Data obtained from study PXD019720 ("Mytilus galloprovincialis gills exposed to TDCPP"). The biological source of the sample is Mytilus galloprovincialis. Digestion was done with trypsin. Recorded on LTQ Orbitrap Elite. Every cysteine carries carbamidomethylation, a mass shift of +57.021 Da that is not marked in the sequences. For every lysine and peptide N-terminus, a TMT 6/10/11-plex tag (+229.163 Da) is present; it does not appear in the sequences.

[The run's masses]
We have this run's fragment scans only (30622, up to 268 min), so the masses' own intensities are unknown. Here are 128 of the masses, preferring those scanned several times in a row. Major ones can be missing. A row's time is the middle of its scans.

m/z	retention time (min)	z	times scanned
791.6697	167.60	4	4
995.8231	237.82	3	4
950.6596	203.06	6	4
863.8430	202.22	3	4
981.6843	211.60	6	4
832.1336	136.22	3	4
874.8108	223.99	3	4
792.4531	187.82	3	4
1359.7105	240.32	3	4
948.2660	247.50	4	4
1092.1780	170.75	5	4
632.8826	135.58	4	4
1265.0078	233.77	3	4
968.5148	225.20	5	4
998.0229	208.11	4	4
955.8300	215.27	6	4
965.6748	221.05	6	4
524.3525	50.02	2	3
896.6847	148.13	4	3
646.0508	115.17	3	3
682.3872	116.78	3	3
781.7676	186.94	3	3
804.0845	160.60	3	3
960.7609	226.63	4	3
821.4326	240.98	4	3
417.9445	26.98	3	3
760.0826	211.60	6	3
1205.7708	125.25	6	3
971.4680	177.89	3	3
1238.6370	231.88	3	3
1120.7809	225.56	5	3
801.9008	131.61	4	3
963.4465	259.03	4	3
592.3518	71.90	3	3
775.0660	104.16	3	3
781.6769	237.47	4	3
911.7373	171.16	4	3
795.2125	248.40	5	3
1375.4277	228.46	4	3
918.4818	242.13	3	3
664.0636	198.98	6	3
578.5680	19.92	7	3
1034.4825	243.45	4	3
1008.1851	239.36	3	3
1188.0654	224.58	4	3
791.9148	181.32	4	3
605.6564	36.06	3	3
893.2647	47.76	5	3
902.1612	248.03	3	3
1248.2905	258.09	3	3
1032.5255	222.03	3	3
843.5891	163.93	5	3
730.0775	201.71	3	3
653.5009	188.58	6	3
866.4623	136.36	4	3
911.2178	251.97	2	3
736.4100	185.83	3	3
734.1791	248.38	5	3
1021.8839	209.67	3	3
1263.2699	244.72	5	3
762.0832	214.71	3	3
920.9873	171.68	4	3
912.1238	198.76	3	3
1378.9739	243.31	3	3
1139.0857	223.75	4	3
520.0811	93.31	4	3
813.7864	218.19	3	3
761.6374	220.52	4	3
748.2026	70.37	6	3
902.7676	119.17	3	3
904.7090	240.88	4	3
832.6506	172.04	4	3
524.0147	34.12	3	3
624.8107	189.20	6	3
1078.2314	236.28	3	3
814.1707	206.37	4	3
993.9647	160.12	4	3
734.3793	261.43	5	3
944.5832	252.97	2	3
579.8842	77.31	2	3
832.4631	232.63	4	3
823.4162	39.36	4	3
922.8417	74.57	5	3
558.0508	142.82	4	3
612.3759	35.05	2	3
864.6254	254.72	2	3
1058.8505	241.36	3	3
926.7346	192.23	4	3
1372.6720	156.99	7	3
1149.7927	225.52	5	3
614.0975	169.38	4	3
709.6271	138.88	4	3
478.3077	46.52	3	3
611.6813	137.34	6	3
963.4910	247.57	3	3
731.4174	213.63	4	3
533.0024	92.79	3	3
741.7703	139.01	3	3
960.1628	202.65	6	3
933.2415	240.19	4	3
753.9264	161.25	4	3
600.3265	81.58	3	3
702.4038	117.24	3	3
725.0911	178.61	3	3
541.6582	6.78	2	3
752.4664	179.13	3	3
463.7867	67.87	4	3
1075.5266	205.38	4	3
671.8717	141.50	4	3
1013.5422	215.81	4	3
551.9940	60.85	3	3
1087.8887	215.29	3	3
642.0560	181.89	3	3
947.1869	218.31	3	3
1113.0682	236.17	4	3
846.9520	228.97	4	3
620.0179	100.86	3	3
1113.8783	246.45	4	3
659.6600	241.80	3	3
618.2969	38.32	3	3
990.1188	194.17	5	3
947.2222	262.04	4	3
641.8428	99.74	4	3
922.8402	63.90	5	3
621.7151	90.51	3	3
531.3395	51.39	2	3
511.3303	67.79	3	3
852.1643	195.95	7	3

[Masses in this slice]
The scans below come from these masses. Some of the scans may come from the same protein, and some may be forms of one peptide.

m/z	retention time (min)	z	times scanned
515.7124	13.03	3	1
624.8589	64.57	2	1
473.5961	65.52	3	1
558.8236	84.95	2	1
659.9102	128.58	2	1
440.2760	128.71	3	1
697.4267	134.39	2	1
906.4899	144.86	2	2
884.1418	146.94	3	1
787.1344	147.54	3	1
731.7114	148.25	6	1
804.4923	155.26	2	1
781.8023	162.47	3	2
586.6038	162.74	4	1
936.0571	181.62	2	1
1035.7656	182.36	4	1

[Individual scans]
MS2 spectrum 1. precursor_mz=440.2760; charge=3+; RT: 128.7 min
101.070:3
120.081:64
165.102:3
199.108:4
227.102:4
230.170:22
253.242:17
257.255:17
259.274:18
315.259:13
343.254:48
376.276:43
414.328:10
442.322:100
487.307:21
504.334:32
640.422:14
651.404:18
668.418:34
Interpretation: LVPEFQK
Certainty: firm
Protein: Peroxiredoxin 6, 1-Cys peroxiredoxin (MGAL_10B004040, A0A8B6FA66)
Ion assignments: y1+ at 376.28; y2+ at 504.33; y3+ at 651.40; b1+ at 343.25; b2+ at 442.32; b4+ at 668.42; y2-NH3+ at 487.31; a1+ at 315.26; a2+ at 414.33; a4+ at 640.42; int. PE-CO at 199.11; int. PE at 227.10; imm Q at 101.07; imm F at 120.08; whole tag at 230.17

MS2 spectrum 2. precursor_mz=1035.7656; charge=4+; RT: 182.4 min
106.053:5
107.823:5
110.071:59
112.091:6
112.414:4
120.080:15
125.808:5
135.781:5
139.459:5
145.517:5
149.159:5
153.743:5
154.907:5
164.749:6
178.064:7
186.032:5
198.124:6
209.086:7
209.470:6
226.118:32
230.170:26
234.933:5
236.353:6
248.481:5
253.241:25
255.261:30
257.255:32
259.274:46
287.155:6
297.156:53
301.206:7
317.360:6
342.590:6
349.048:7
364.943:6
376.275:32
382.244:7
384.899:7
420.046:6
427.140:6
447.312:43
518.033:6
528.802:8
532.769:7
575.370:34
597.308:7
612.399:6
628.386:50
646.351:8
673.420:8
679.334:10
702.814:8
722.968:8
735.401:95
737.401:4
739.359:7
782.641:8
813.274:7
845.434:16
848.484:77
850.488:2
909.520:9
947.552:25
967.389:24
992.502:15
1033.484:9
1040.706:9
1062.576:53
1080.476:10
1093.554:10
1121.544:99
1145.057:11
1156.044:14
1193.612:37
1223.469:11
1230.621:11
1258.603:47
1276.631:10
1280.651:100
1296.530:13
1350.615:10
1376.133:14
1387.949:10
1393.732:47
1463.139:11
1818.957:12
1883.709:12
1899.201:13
Interpretation: AIVDCGFEHPSEVQHECIPQAILSMDVLCQAK
Certainty: firm
Protein: RNA helicase (MGAL_10B028600, A0A8B6HFM6)
Ion assignments: y1+ at 376.28; y2+ at 447.31; y3+ at 575.37; y4+ at 735.40; y5+ at 848.48; y6+ at 947.55; y7+ at 1062.58; y8+ at 1193.61; y8++ at 597.31; y9+ at 1280.65; y10+ at 1393.73; b1+ at 301.21; b4+ at 628.39; b6+ at 845.43; b7+ at 992.50; b8+ at 1121.54; b9+ at 1258.60; y20-NH3++ at 1276.63; a8+ at 1093.55; int. PQ-CO at 198.12; int. PQ at 226.12; int. PQA at 297.16; int. HEC at 427.14; imm H at 110.07; imm F at 120.08; whole tag at 230.17

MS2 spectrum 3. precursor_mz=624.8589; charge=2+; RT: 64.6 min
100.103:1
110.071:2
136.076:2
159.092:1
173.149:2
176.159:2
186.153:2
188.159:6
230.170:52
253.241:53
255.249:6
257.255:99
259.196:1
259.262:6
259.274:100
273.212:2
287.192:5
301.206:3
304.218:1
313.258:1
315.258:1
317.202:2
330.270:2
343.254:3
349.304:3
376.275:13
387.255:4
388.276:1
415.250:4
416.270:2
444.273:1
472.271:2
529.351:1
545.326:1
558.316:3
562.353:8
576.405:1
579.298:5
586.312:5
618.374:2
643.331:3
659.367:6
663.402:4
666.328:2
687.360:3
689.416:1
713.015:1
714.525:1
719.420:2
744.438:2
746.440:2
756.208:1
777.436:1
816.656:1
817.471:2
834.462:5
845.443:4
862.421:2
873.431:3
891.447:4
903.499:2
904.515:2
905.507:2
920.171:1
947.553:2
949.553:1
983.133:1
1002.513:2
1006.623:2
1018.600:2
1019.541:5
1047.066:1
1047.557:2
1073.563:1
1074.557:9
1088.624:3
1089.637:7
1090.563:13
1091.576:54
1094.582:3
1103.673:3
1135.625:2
Interpretation: GQGNTWK
Certainty: good
Protein: Uncharacterized protein (MGAL_10B065396, A0A8B6CBJ1)
Ion assignments: y1+ at 376.28; y2+ at 562.35; y3+ at 663.40; y4+ at 777.44; y5+ at 834.46; b1+ at 287.19; b2+ at 415.25; b3+ at 472.27; b4+ at 586.31; b5+ at 687.36; b6+ at 873.43; y2-NH3+ at 545.33; a1+ at 259.20; a2+ at 387.26; a3+ at 444.27; a4+ at 558.32; a5+ at 659.37; a6+ at 845.44; imm W at 159.09; whole tag at 230.17

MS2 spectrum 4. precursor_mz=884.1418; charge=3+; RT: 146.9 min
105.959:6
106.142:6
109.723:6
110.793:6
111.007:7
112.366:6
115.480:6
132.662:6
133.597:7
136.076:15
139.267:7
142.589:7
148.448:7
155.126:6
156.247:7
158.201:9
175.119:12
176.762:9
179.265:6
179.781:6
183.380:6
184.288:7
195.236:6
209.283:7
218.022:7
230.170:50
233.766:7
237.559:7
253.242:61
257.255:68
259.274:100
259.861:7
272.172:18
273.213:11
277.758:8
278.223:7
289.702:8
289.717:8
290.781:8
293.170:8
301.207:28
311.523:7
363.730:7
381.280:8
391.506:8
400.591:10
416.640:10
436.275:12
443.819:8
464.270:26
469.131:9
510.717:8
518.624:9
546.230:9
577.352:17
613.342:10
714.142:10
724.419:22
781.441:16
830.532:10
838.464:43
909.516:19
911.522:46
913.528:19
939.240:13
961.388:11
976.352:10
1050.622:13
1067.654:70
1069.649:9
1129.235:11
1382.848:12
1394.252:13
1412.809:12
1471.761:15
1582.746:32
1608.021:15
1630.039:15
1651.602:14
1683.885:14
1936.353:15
Interpretation: AYLFGGLANDSEDPKNNIPR isolated at M+1
Certainty: firm
Protein: Host cell factor (MGAL_10B058571, A0A8B6EHQ5)
Ion assignments: y1+ at 175.12; y2+ at 272.17; y5+ at 613.34; y7+ at 1067.65; b1+ at 301.21; b2+ at 464.27; b3+ at 577.35; b4+ at 724.42; b5+ at 781.44; b6+ at 838.46; b13+ at 1582.75; y7-NH3+ at 1050.62; a1+ at 273.21; a2+ at 436.28; imm Y at 136.08; whole tag at 230.17

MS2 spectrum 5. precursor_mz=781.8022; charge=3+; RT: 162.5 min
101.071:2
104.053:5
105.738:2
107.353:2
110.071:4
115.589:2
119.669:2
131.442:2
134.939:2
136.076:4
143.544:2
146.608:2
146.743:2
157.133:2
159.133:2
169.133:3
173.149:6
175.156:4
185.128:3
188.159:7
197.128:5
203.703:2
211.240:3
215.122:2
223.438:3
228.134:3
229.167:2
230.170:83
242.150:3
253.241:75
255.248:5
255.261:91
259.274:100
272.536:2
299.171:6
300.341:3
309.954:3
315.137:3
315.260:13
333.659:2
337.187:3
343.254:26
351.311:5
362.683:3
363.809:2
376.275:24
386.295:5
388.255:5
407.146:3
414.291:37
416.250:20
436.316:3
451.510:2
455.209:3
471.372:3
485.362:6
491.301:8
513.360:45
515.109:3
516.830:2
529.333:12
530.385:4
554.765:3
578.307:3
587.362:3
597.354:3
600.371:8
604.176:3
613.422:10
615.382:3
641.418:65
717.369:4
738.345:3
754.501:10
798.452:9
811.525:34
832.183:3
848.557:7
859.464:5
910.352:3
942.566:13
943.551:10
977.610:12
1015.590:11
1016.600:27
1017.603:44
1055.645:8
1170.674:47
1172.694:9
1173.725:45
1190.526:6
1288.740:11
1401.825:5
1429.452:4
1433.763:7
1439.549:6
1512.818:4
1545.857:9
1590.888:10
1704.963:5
Interpretation: LAVQLGMLDPVEKDK
Certainty: firm
Protein: Peroxiredoxin 6, 1-Cys peroxiredoxin (MGAL_10B004040, A0A8B6FA66)
Ion assignments: y1+ at 376.28; y2+ at 491.30; y3+ at 848.56; y4+ at 977.61; y6+ at 1173.73; y6++ at 587.36; y7+ at 1288.74; y8+ at 1401.83; b1+ at 343.25; b2+ at 414.29; b3+ at 513.36; b4+ at 641.42; b5+ at 754.50; b6+ at 811.53; b7+ at 942.57; b8+ at 1055.65; b9+ at 1170.67; a1+ at 315.26; a2+ at 386.30; a3+ at 485.36; a4+ at 613.42; int. AVQ at 299.17; int. PVEKD at 798.45; imm Q at 101.07; imm M at 104.05; whole tag at 230.17

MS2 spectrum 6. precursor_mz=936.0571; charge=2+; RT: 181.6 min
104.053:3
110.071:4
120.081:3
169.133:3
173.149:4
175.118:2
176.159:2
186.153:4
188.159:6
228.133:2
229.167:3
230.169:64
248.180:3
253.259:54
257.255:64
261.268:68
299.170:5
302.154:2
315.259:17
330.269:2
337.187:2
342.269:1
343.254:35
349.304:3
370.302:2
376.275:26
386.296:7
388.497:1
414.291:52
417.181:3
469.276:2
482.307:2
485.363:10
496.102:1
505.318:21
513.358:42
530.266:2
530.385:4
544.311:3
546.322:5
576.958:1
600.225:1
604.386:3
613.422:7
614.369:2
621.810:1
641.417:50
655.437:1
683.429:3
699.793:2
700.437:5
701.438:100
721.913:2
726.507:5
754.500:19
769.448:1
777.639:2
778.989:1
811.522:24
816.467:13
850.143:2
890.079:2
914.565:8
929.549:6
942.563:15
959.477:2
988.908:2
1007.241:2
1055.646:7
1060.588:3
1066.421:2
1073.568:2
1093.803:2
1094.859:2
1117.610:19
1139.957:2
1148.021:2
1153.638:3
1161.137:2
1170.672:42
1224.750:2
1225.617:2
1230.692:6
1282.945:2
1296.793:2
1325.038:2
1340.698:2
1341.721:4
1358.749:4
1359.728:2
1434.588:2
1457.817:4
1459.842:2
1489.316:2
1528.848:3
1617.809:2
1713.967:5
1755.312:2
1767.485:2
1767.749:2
Compared with scan 5, this peptide measures about 472.29 Da lighter. Recurring here: scan 5's b3+, b4+, b5+, b6+, b7+, b8+, b9+ and y1+. Shifted by that mass: scan 5's y4+ to 505.32 (y2+ here), y6+ to 701.44 (y4+ here), y7+ to 816.47 (y5+ here), y8+ to 929.55 (y6+ here).
Interpretation: LAVQLGMLDPVEK
Certainty: firm
Protein: Peroxiredoxin 6, 1-Cys peroxiredoxin (MGAL_10B004040, A0A8B6FA66)
Ion assignments: y1+ at 376.28; y2+ at 505.32; y3+ at 604.39; y4+ at 701.44; y5+ at 816.47; y6+ at 929.55; y7+ at 1060.59; y8+ at 1117.61; y9+ at 1230.69; y10+ at 1358.75; y11+ at 1457.82; y12+ at 1528.85; b1+ at 343.25; b2+ at 414.29; b3+ at 513.36; b4+ at 641.42; b5+ at 754.50; b6+ at 811.52; b7+ at 942.56; b8+ at 1055.65; b9+ at 1170.67; y4-H2O+ at 683.43; y10-NH3+ at 1341.72; b9-NH3+ at 1153.64; a1+ at 315.26; a2+ at 386.30; a3+ at 485.36; a4+ at 613.42; a5+ at 726.51; a7+ at 914.57; int. VQ at 228.13; int. AVQ at 299.17; int. LGM at 302.15; int. GMLD at 417.18; imm M at 104.05; whole tag at 230.17

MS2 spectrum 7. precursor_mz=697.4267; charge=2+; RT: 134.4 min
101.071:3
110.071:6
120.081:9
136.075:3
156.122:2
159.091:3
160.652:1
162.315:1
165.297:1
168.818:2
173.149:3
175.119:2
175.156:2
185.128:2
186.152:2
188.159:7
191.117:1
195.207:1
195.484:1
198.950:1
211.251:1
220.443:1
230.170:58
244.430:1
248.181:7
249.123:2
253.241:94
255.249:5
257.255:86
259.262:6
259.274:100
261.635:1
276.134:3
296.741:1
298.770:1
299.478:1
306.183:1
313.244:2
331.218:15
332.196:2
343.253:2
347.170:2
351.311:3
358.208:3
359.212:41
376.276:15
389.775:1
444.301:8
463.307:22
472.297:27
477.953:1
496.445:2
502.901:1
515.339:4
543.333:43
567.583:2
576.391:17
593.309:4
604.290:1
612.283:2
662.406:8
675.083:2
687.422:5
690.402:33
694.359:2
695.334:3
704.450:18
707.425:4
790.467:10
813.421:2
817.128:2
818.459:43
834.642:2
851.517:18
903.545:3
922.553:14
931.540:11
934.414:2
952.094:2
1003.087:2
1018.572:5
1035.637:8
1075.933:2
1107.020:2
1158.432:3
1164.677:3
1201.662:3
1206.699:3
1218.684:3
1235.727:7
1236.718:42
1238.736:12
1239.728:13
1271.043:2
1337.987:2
Interpretation: ELAFQISK
Certainty: firm
Protein: RNA helicase (MGAL_10B028600, A0A8B6HFM6)
Ion assignments: y1+ at 376.28; y2+ at 463.31; y3+ at 576.39; y4+ at 704.45; y5+ at 851.52; y6+ at 922.55; y7+ at 1035.64; b1+ at 359.21; b2+ at 472.30; b3+ at 543.33; b4+ at 690.40; b5+ at 818.46; b6+ at 931.54; b7+ at 1018.57; y4-NH3+ at 687.42; a1+ at 331.22; a2+ at 444.30; a3+ at 515.34; a4+ at 662.41; a5+ at 790.47; a6+ at 903.55; int. LAF at 332.20; int. AFQ at 347.17; imm Q at 101.07; imm F at 120.08; whole tag at 230.17

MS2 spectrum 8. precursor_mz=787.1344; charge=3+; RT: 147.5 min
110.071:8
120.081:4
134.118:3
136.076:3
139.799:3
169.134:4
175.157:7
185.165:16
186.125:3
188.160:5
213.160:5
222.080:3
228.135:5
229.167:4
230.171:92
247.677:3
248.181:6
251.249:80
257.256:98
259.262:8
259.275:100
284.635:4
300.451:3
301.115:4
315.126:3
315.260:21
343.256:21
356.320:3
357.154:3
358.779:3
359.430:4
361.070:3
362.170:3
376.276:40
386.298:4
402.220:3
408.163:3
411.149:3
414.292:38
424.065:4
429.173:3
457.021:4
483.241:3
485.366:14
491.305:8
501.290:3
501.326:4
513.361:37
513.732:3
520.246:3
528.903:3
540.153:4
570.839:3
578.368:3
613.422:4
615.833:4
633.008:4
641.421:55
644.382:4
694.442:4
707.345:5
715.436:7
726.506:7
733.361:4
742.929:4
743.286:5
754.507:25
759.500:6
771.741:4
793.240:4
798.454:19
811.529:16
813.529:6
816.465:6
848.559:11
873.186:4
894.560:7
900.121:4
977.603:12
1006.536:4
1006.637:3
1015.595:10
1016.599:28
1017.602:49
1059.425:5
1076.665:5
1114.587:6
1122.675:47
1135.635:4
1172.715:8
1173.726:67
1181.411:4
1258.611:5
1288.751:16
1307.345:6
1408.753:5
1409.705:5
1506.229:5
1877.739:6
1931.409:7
Compared with scan 5, this peptide measures about 16.00 Da heavier. The peaks in common include that scan's b5+, b6+, y1+, y2+, y3+, y4+, y6+ and y7+.
Interpretation: LAVQLGM[Oxidation]LDPVEKDK
Certainty: firm
Protein: Peroxiredoxin 6, 1-Cys peroxiredoxin (MGAL_10B004040, A0A8B6FA66)
Ion assignments: y1+ at 376.28; y2+ at 491.31; y3+ at 848.56; y4+ at 977.60; y5+ at 1076.67; y6+ at 1173.73; y7+ at 1288.75; b1+ at 343.26; b2+ at 414.29; b3+ at 513.36; b4+ at 641.42; b5+ at 754.51; b6+ at 811.53; y6-H2O++ at 578.37; b7-CH4SO+ at 894.56; b9-CH4SO+ at 1122.68; a1+ at 315.26; a2+ at 386.30; a3+ at 485.37; a4+ at 613.42; a5+ at 726.51; int. PVEKD at 798.45; whole tag at 230.17

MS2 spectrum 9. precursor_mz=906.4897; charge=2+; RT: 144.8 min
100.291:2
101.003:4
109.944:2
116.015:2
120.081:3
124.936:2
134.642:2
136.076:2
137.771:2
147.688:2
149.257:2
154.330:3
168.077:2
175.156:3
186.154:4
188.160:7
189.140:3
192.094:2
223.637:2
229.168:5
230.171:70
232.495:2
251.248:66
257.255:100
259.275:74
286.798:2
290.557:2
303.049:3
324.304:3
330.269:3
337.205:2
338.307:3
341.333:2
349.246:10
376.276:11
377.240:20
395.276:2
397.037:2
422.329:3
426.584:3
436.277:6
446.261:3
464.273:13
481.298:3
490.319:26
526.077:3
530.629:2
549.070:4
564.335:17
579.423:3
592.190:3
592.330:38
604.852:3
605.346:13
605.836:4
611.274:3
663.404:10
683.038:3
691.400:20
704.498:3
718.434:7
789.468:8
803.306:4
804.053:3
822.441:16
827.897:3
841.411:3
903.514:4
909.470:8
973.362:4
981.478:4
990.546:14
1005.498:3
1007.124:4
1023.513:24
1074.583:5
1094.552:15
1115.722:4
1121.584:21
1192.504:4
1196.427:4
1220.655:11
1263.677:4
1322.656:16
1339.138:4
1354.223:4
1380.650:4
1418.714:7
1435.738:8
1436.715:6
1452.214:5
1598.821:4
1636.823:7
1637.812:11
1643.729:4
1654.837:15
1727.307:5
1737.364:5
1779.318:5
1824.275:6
Interpretation: FSQVMSNALDNK
Certainty: firm
Protein: Small ribosomal subunit protein uS13 (MGAL_10B015393, A0A8B6G0N3)
Ion assignments: y1+ at 376.28; y2+ at 490.32; y3+ at 605.35; y4+ at 718.43; y5+ at 789.47; y6+ at 903.51; y7+ at 990.55; y8+ at 1121.58; y9+ at 1220.66; y11+ at 1435.74; b1+ at 377.24; b2+ at 464.27; b3+ at 592.33; b4+ at 691.40; b5+ at 822.44; b6+ at 909.47; b7+ at 1023.51; b8+ at 1094.55; b10+ at 1322.66; b11+ at 1436.72; b2-H2O+ at 446.26; b7-H2O+ at 1005.50; a1+ at 349.25; a2+ at 436.28; a3+ at 564.34; a4+ at 663.40; imm F at 120.08; whole tag at 230.17

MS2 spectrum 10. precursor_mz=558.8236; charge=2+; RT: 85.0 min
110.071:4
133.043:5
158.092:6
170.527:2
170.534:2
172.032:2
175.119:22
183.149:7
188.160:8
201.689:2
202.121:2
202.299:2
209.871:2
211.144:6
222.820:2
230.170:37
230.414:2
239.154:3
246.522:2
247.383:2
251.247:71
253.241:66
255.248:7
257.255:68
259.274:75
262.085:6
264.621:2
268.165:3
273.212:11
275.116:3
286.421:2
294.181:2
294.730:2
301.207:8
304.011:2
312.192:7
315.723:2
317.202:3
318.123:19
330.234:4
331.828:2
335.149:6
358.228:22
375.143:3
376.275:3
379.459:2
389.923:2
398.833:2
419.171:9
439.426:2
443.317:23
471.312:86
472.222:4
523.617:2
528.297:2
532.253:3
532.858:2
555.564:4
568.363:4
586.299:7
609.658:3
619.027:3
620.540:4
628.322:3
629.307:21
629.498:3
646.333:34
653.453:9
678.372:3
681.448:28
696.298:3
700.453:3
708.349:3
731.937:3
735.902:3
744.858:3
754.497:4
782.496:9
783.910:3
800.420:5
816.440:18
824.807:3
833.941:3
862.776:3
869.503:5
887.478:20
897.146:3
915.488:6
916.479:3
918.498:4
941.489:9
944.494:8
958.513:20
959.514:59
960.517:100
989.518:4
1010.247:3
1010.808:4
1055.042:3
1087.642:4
Interpretation: AGLPLTCR
Certainty: firm
Protein: Peroxiredoxin 6, 1-Cys peroxiredoxin (MGAL_10B004040, A0A8B6FA66)
Ion assignments: y1+ at 175.12; y2+ at 335.15; y5+ at 646.33; y7+ at 816.44; b1+ at 301.21; b2+ at 358.23; b3+ at 471.31; b4+ at 568.36; b5+ at 681.45; b6+ at 782.50; y1-NH3+ at 158.09; y2-NH3+ at 318.12; y3-NH3+ at 419.17; y4-NH3+ at 532.25; y5-H2O+ at 628.32; y5-NH3+ at 629.31; a1+ at 273.21; a2+ at 330.23; a3+ at 443.32; a5+ at 653.45; a6+ at 754.50; int. GLP at 268.17; int. PLT-H2O at 294.18; int. PLT at 312.19; int. PLTC at 472.22; imm C(cam) at 133.04; whole tag at 230.17

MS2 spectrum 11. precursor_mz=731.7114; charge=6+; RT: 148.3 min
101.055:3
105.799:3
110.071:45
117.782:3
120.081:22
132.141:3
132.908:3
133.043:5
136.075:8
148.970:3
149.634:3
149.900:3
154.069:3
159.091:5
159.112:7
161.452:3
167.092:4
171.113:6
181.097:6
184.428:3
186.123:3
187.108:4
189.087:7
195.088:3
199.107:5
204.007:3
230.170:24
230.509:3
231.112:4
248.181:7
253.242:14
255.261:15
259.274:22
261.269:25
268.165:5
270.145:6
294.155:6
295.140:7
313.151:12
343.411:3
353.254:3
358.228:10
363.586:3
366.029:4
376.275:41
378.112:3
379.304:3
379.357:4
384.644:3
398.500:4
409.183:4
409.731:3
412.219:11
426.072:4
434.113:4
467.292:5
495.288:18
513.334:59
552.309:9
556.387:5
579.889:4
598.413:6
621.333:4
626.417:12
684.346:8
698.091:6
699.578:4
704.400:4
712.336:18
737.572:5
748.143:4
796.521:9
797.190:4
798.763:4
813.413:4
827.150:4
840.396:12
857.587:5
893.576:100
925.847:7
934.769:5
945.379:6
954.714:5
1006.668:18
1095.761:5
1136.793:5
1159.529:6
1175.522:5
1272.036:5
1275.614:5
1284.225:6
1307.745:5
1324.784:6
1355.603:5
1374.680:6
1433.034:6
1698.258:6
Interpretation: QHGCQFTSVVPTNVYGPHDNFNLEDGHVLPGLIHK
Certainty: good
Protein: GDP-L-fucose synthase (MGAL_10B027456, A0A8B6CCQ1)
Ion assignments: y1+ at 376.28; y2+ at 513.33; y3+ at 626.42; y5+ at 796.52; y6+ at 893.58; y7+ at 1006.67; b1+ at 358.23; b2+ at 495.29; b3+ at 552.31; b4+ at 712.34; b5+ at 840.40; a2+ at 467.29; a4+ at 684.35; int. SV-CO at 159.11; int. HG-CO at 167.09; int. GL at 171.11; int. PT-H2O at 181.10; int. SV at 187.11; int. TS at 189.09; int. HG at 195.09; int. PT at 199.11; int. LPG at 268.17; int. GHV at 294.16; int. PTN-H2O at 295.14; int. PTN at 313.15; int. DGHV at 409.18; int. VPTN at 412.22; imm H at 110.07; imm F at 120.08; imm C(cam) at 133.04; imm Y at 136.08; whole tag at 230.17

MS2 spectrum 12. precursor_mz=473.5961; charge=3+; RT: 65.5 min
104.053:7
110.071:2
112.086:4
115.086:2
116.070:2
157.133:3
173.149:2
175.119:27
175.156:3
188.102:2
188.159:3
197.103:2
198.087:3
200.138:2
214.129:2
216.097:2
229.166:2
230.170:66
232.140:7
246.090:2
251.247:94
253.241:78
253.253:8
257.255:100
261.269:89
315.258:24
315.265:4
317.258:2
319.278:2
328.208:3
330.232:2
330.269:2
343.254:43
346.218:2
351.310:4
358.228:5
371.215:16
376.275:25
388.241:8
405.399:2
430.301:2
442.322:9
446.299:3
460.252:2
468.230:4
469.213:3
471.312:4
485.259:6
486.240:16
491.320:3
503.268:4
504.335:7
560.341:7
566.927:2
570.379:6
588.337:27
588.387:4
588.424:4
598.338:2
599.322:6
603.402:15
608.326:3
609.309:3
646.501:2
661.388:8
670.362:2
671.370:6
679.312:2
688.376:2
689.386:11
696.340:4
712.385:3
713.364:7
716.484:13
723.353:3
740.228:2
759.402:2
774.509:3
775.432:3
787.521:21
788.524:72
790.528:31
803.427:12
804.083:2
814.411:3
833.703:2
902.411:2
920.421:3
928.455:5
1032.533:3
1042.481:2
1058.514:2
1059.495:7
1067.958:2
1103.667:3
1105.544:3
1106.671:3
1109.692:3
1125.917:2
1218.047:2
Interpretation: IMNTNIDGRR
Certainty: firm
Protein: Small ribosomal subunit protein uS13 (MGAL_10B015393, A0A8B6G0N3)
Ion assignments: y1+ at 175.12; y3+ at 388.24; y4+ at 503.27; b1+ at 343.25; b3+ at 588.34; b4+ at 689.39; b5+ at 803.43; y3-NH3+ at 371.22; y4-H2O+ at 485.26; y4-NH3+ at 486.24; y5-H2O+ at 598.34; y5-NH3+ at 599.32; y6-H2O+ at 712.39; y6-NH3+ at 713.36; y7-NH3+ at 814.41; y8-NH3+ at 928.46; y9-H2O+ at 1058.51; y9-NH3+ at 1059.50; b4-H2O+ at 671.37; a1+ at 315.26; a2+ at 446.30; a3+ at 560.34; a4+ at 661.39; a5+ at 775.43; imm M at 104.05; imm R-NH3 at 112.09; whole tag at 230.17

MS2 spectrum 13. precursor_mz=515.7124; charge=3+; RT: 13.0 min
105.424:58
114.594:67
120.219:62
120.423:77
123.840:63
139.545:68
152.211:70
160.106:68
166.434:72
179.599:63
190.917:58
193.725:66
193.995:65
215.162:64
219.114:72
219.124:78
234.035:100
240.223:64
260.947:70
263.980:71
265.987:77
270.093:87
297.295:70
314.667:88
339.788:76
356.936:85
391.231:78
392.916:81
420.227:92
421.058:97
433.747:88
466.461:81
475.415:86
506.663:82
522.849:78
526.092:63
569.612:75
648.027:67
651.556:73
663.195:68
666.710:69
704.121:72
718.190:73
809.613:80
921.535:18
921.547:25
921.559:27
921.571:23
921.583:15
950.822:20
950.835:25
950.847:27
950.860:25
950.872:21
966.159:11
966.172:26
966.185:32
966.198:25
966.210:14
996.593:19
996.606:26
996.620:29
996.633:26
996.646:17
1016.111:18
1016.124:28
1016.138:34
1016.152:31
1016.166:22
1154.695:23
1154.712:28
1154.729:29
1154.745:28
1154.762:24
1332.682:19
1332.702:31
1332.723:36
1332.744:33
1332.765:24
Interpretation: unidentified

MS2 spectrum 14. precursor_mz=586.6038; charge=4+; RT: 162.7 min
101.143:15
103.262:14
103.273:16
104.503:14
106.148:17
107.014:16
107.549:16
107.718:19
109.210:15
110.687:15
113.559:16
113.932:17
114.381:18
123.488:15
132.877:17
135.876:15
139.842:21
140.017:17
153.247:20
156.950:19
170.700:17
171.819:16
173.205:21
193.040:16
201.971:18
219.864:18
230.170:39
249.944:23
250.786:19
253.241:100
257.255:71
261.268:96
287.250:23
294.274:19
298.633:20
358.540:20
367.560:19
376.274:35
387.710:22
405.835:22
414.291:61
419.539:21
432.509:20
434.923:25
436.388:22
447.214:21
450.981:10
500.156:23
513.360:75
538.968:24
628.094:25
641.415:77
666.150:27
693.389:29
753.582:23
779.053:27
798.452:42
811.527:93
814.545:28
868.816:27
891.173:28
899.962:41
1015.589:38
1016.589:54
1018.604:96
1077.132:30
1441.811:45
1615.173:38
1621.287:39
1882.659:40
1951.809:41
Same neutral mass as scan 5, in a different charge state and at about the same time. The peaks in common include that scan's b2+, b3+, b4+, b6+ and y1+.
Interpretation: LAVQLGMLDPVEKDK
Certainty: good
Protein: Peroxiredoxin 6, 1-Cys peroxiredoxin (MGAL_10B004040, A0A8B6FA66)
Ion assignments: y1+ at 376.27; b2+ at 414.29; b3+ at 513.36; b4+ at 641.42; b6+ at 811.53; whole tag at 230.17

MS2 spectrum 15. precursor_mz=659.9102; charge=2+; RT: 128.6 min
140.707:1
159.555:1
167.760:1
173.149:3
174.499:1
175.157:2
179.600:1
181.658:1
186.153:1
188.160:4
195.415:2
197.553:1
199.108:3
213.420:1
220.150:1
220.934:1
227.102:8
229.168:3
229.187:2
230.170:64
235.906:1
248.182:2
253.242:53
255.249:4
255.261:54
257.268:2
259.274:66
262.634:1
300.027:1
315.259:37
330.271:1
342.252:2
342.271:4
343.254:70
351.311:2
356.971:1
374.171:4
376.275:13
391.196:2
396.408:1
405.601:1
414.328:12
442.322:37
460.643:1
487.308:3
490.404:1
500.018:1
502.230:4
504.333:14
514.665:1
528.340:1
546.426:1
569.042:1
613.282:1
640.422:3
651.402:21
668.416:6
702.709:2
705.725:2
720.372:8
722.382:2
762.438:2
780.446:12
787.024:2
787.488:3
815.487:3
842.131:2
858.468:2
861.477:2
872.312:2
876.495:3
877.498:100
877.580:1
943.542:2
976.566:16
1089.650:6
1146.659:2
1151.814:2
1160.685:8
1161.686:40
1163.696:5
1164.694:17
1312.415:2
Same neutral mass as scan 1, at another charge and at about the same time. Shared peaks include scan 1's b1+, b2+, b4+, y1+, y2+ and y3+.
Interpretation: LVPEFQK
Certainty: firm
Protein: Peroxiredoxin 6, 1-Cys peroxiredoxin (MGAL_10B004040, A0A8B6FA66)
Ion assignments: y1+ at 376.28; y2+ at 504.33; y3+ at 651.40; y4+ at 780.45; y5+ at 877.50; y6+ at 976.57; b1+ at 343.25; b2+ at 442.32; b4+ at 668.42; b5+ at 815.49; b6+ at 943.54; y2-NH3+ at 487.31; y4-H2O+ at 762.44; a1+ at 315.26; a2+ at 414.33; a4+ at 640.42; a5+ at 787.49; int. PE-CO at 199.11; int. PE at 227.10; int. PEF at 374.17; int. PEFQ at 502.23; whole tag at 230.17

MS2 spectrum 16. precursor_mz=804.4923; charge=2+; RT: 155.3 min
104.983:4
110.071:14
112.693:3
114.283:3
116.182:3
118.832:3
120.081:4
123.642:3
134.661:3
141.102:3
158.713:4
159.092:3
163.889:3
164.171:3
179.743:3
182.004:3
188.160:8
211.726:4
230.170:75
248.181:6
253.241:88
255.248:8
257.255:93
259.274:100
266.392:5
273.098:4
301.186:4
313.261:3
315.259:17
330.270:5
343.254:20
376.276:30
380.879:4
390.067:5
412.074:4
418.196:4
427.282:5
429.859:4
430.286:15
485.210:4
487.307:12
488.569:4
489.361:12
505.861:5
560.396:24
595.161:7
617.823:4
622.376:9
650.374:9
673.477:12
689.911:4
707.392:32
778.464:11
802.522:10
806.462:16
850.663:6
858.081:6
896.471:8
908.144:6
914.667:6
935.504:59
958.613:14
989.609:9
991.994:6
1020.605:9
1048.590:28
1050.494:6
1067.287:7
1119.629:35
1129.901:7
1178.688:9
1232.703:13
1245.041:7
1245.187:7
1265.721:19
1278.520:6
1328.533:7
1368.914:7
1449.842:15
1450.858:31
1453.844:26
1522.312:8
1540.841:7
Interpretation: LSGYGVELAIK
Certainty: firm
Protein: UDP-glucose:glycoprotein glucosyltransferase (MGAL_10B055210, A0A8B6CDP2)
Ion assignments: y1+ at 376.28; y2+ at 489.36; y3+ at 560.40; y4+ at 673.48; y5+ at 802.52; y7+ at 958.61; y9+ at 1178.69; y10+ at 1265.72; b1+ at 343.25; b2+ at 430.29; b3+ at 487.31; b4+ at 650.37; b5+ at 707.39; b6+ at 806.46; b7+ at 935.50; b8+ at 1048.59; b9+ at 1119.63; b10+ at 1232.70; a1+ at 315.26; a4+ at 622.38; a6+ at 778.46; whole tag at 230.17

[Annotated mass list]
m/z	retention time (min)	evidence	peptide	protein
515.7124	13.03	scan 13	not assigned	-
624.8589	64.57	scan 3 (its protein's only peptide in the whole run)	GQGNTWK	Uncharacterized protein (A0A8B6CBJ1) (rests on one peptide)
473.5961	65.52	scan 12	IMNTNIDGRR	Small ribosomal subunit protein uS13 (A0A8B6G0N3)
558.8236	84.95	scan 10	AGLPLTCR	Peroxiredoxin 6, 1-Cys peroxiredoxin (A0A8B6FA66)
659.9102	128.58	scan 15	LVPEFQK	Peroxiredoxin 6, 1-Cys peroxiredoxin (A0A8B6FA66)
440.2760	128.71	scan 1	LVPEFQK	Peroxiredoxin 6, 1-Cys peroxiredoxin (A0A8B6FA66)
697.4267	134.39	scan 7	ELAFQISK	RNA helicase (A0A8B6HFM6)
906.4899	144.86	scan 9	FSQVMSNALDNK	Small ribosomal subunit protein uS13 (A0A8B6G0N3)
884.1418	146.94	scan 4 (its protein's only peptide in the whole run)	AYLFGGLANDSEDPKNNIPR isolated at M+1	Host cell factor (A0A8B6EHQ5) (rests on one peptide)
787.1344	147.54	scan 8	LAVQLGM[Oxidation]LDPVEKDK	Peroxiredoxin 6, 1-Cys peroxiredoxin (A0A8B6FA66)
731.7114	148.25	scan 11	QHGCQFTSVVPTNVYGPHDNFNLEDGHVLPGLIHK	GDP-L-fucose synthase (A0A8B6CCQ1)
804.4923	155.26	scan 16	LSGYGVELAIK	UDP-glucose:glycoprotein glucosyltransferase (A0A8B6CDP2)
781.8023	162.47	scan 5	LAVQLGMLDPVEKDK	Peroxiredoxin 6, 1-Cys peroxiredoxin (A0A8B6FA66)
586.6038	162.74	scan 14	LAVQLGMLDPVEKDK	Peroxiredoxin 6, 1-Cys peroxiredoxin (A0A8B6FA66)
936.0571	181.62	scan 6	LAVQLGMLDPVEK	Peroxiredoxin 6, 1-Cys peroxiredoxin (A0A8B6FA66)
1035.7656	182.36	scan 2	AIVDCGFEHPSEVQHECIPQAILSMDVLCQAK	RNA helicase (A0A8B6HFM6)

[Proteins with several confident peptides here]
- Scans 1, 5, 6, 8, 10, 14 and 15: 4 peptides of Peroxiredoxin 6, 1-Cys peroxiredoxin (MGAL_10B004040, A0A8B6FA66). These scans cover residues 63-69 and 114-136 of its 227 residues.
- Scans 2 and 7: 2 peptides of RNA helicase (MGAL_10B028600, A0A8B6HFM6). These scans cover residues 87-118 and 152-159 of its 455 residues.
- Scans 9 and 12: 2 peptides of Small ribosomal subunit protein uS13 (MGAL_10B015393, A0A8B6G0N3). These scans cover residues 15-24 and 95-106 of its 423 residues.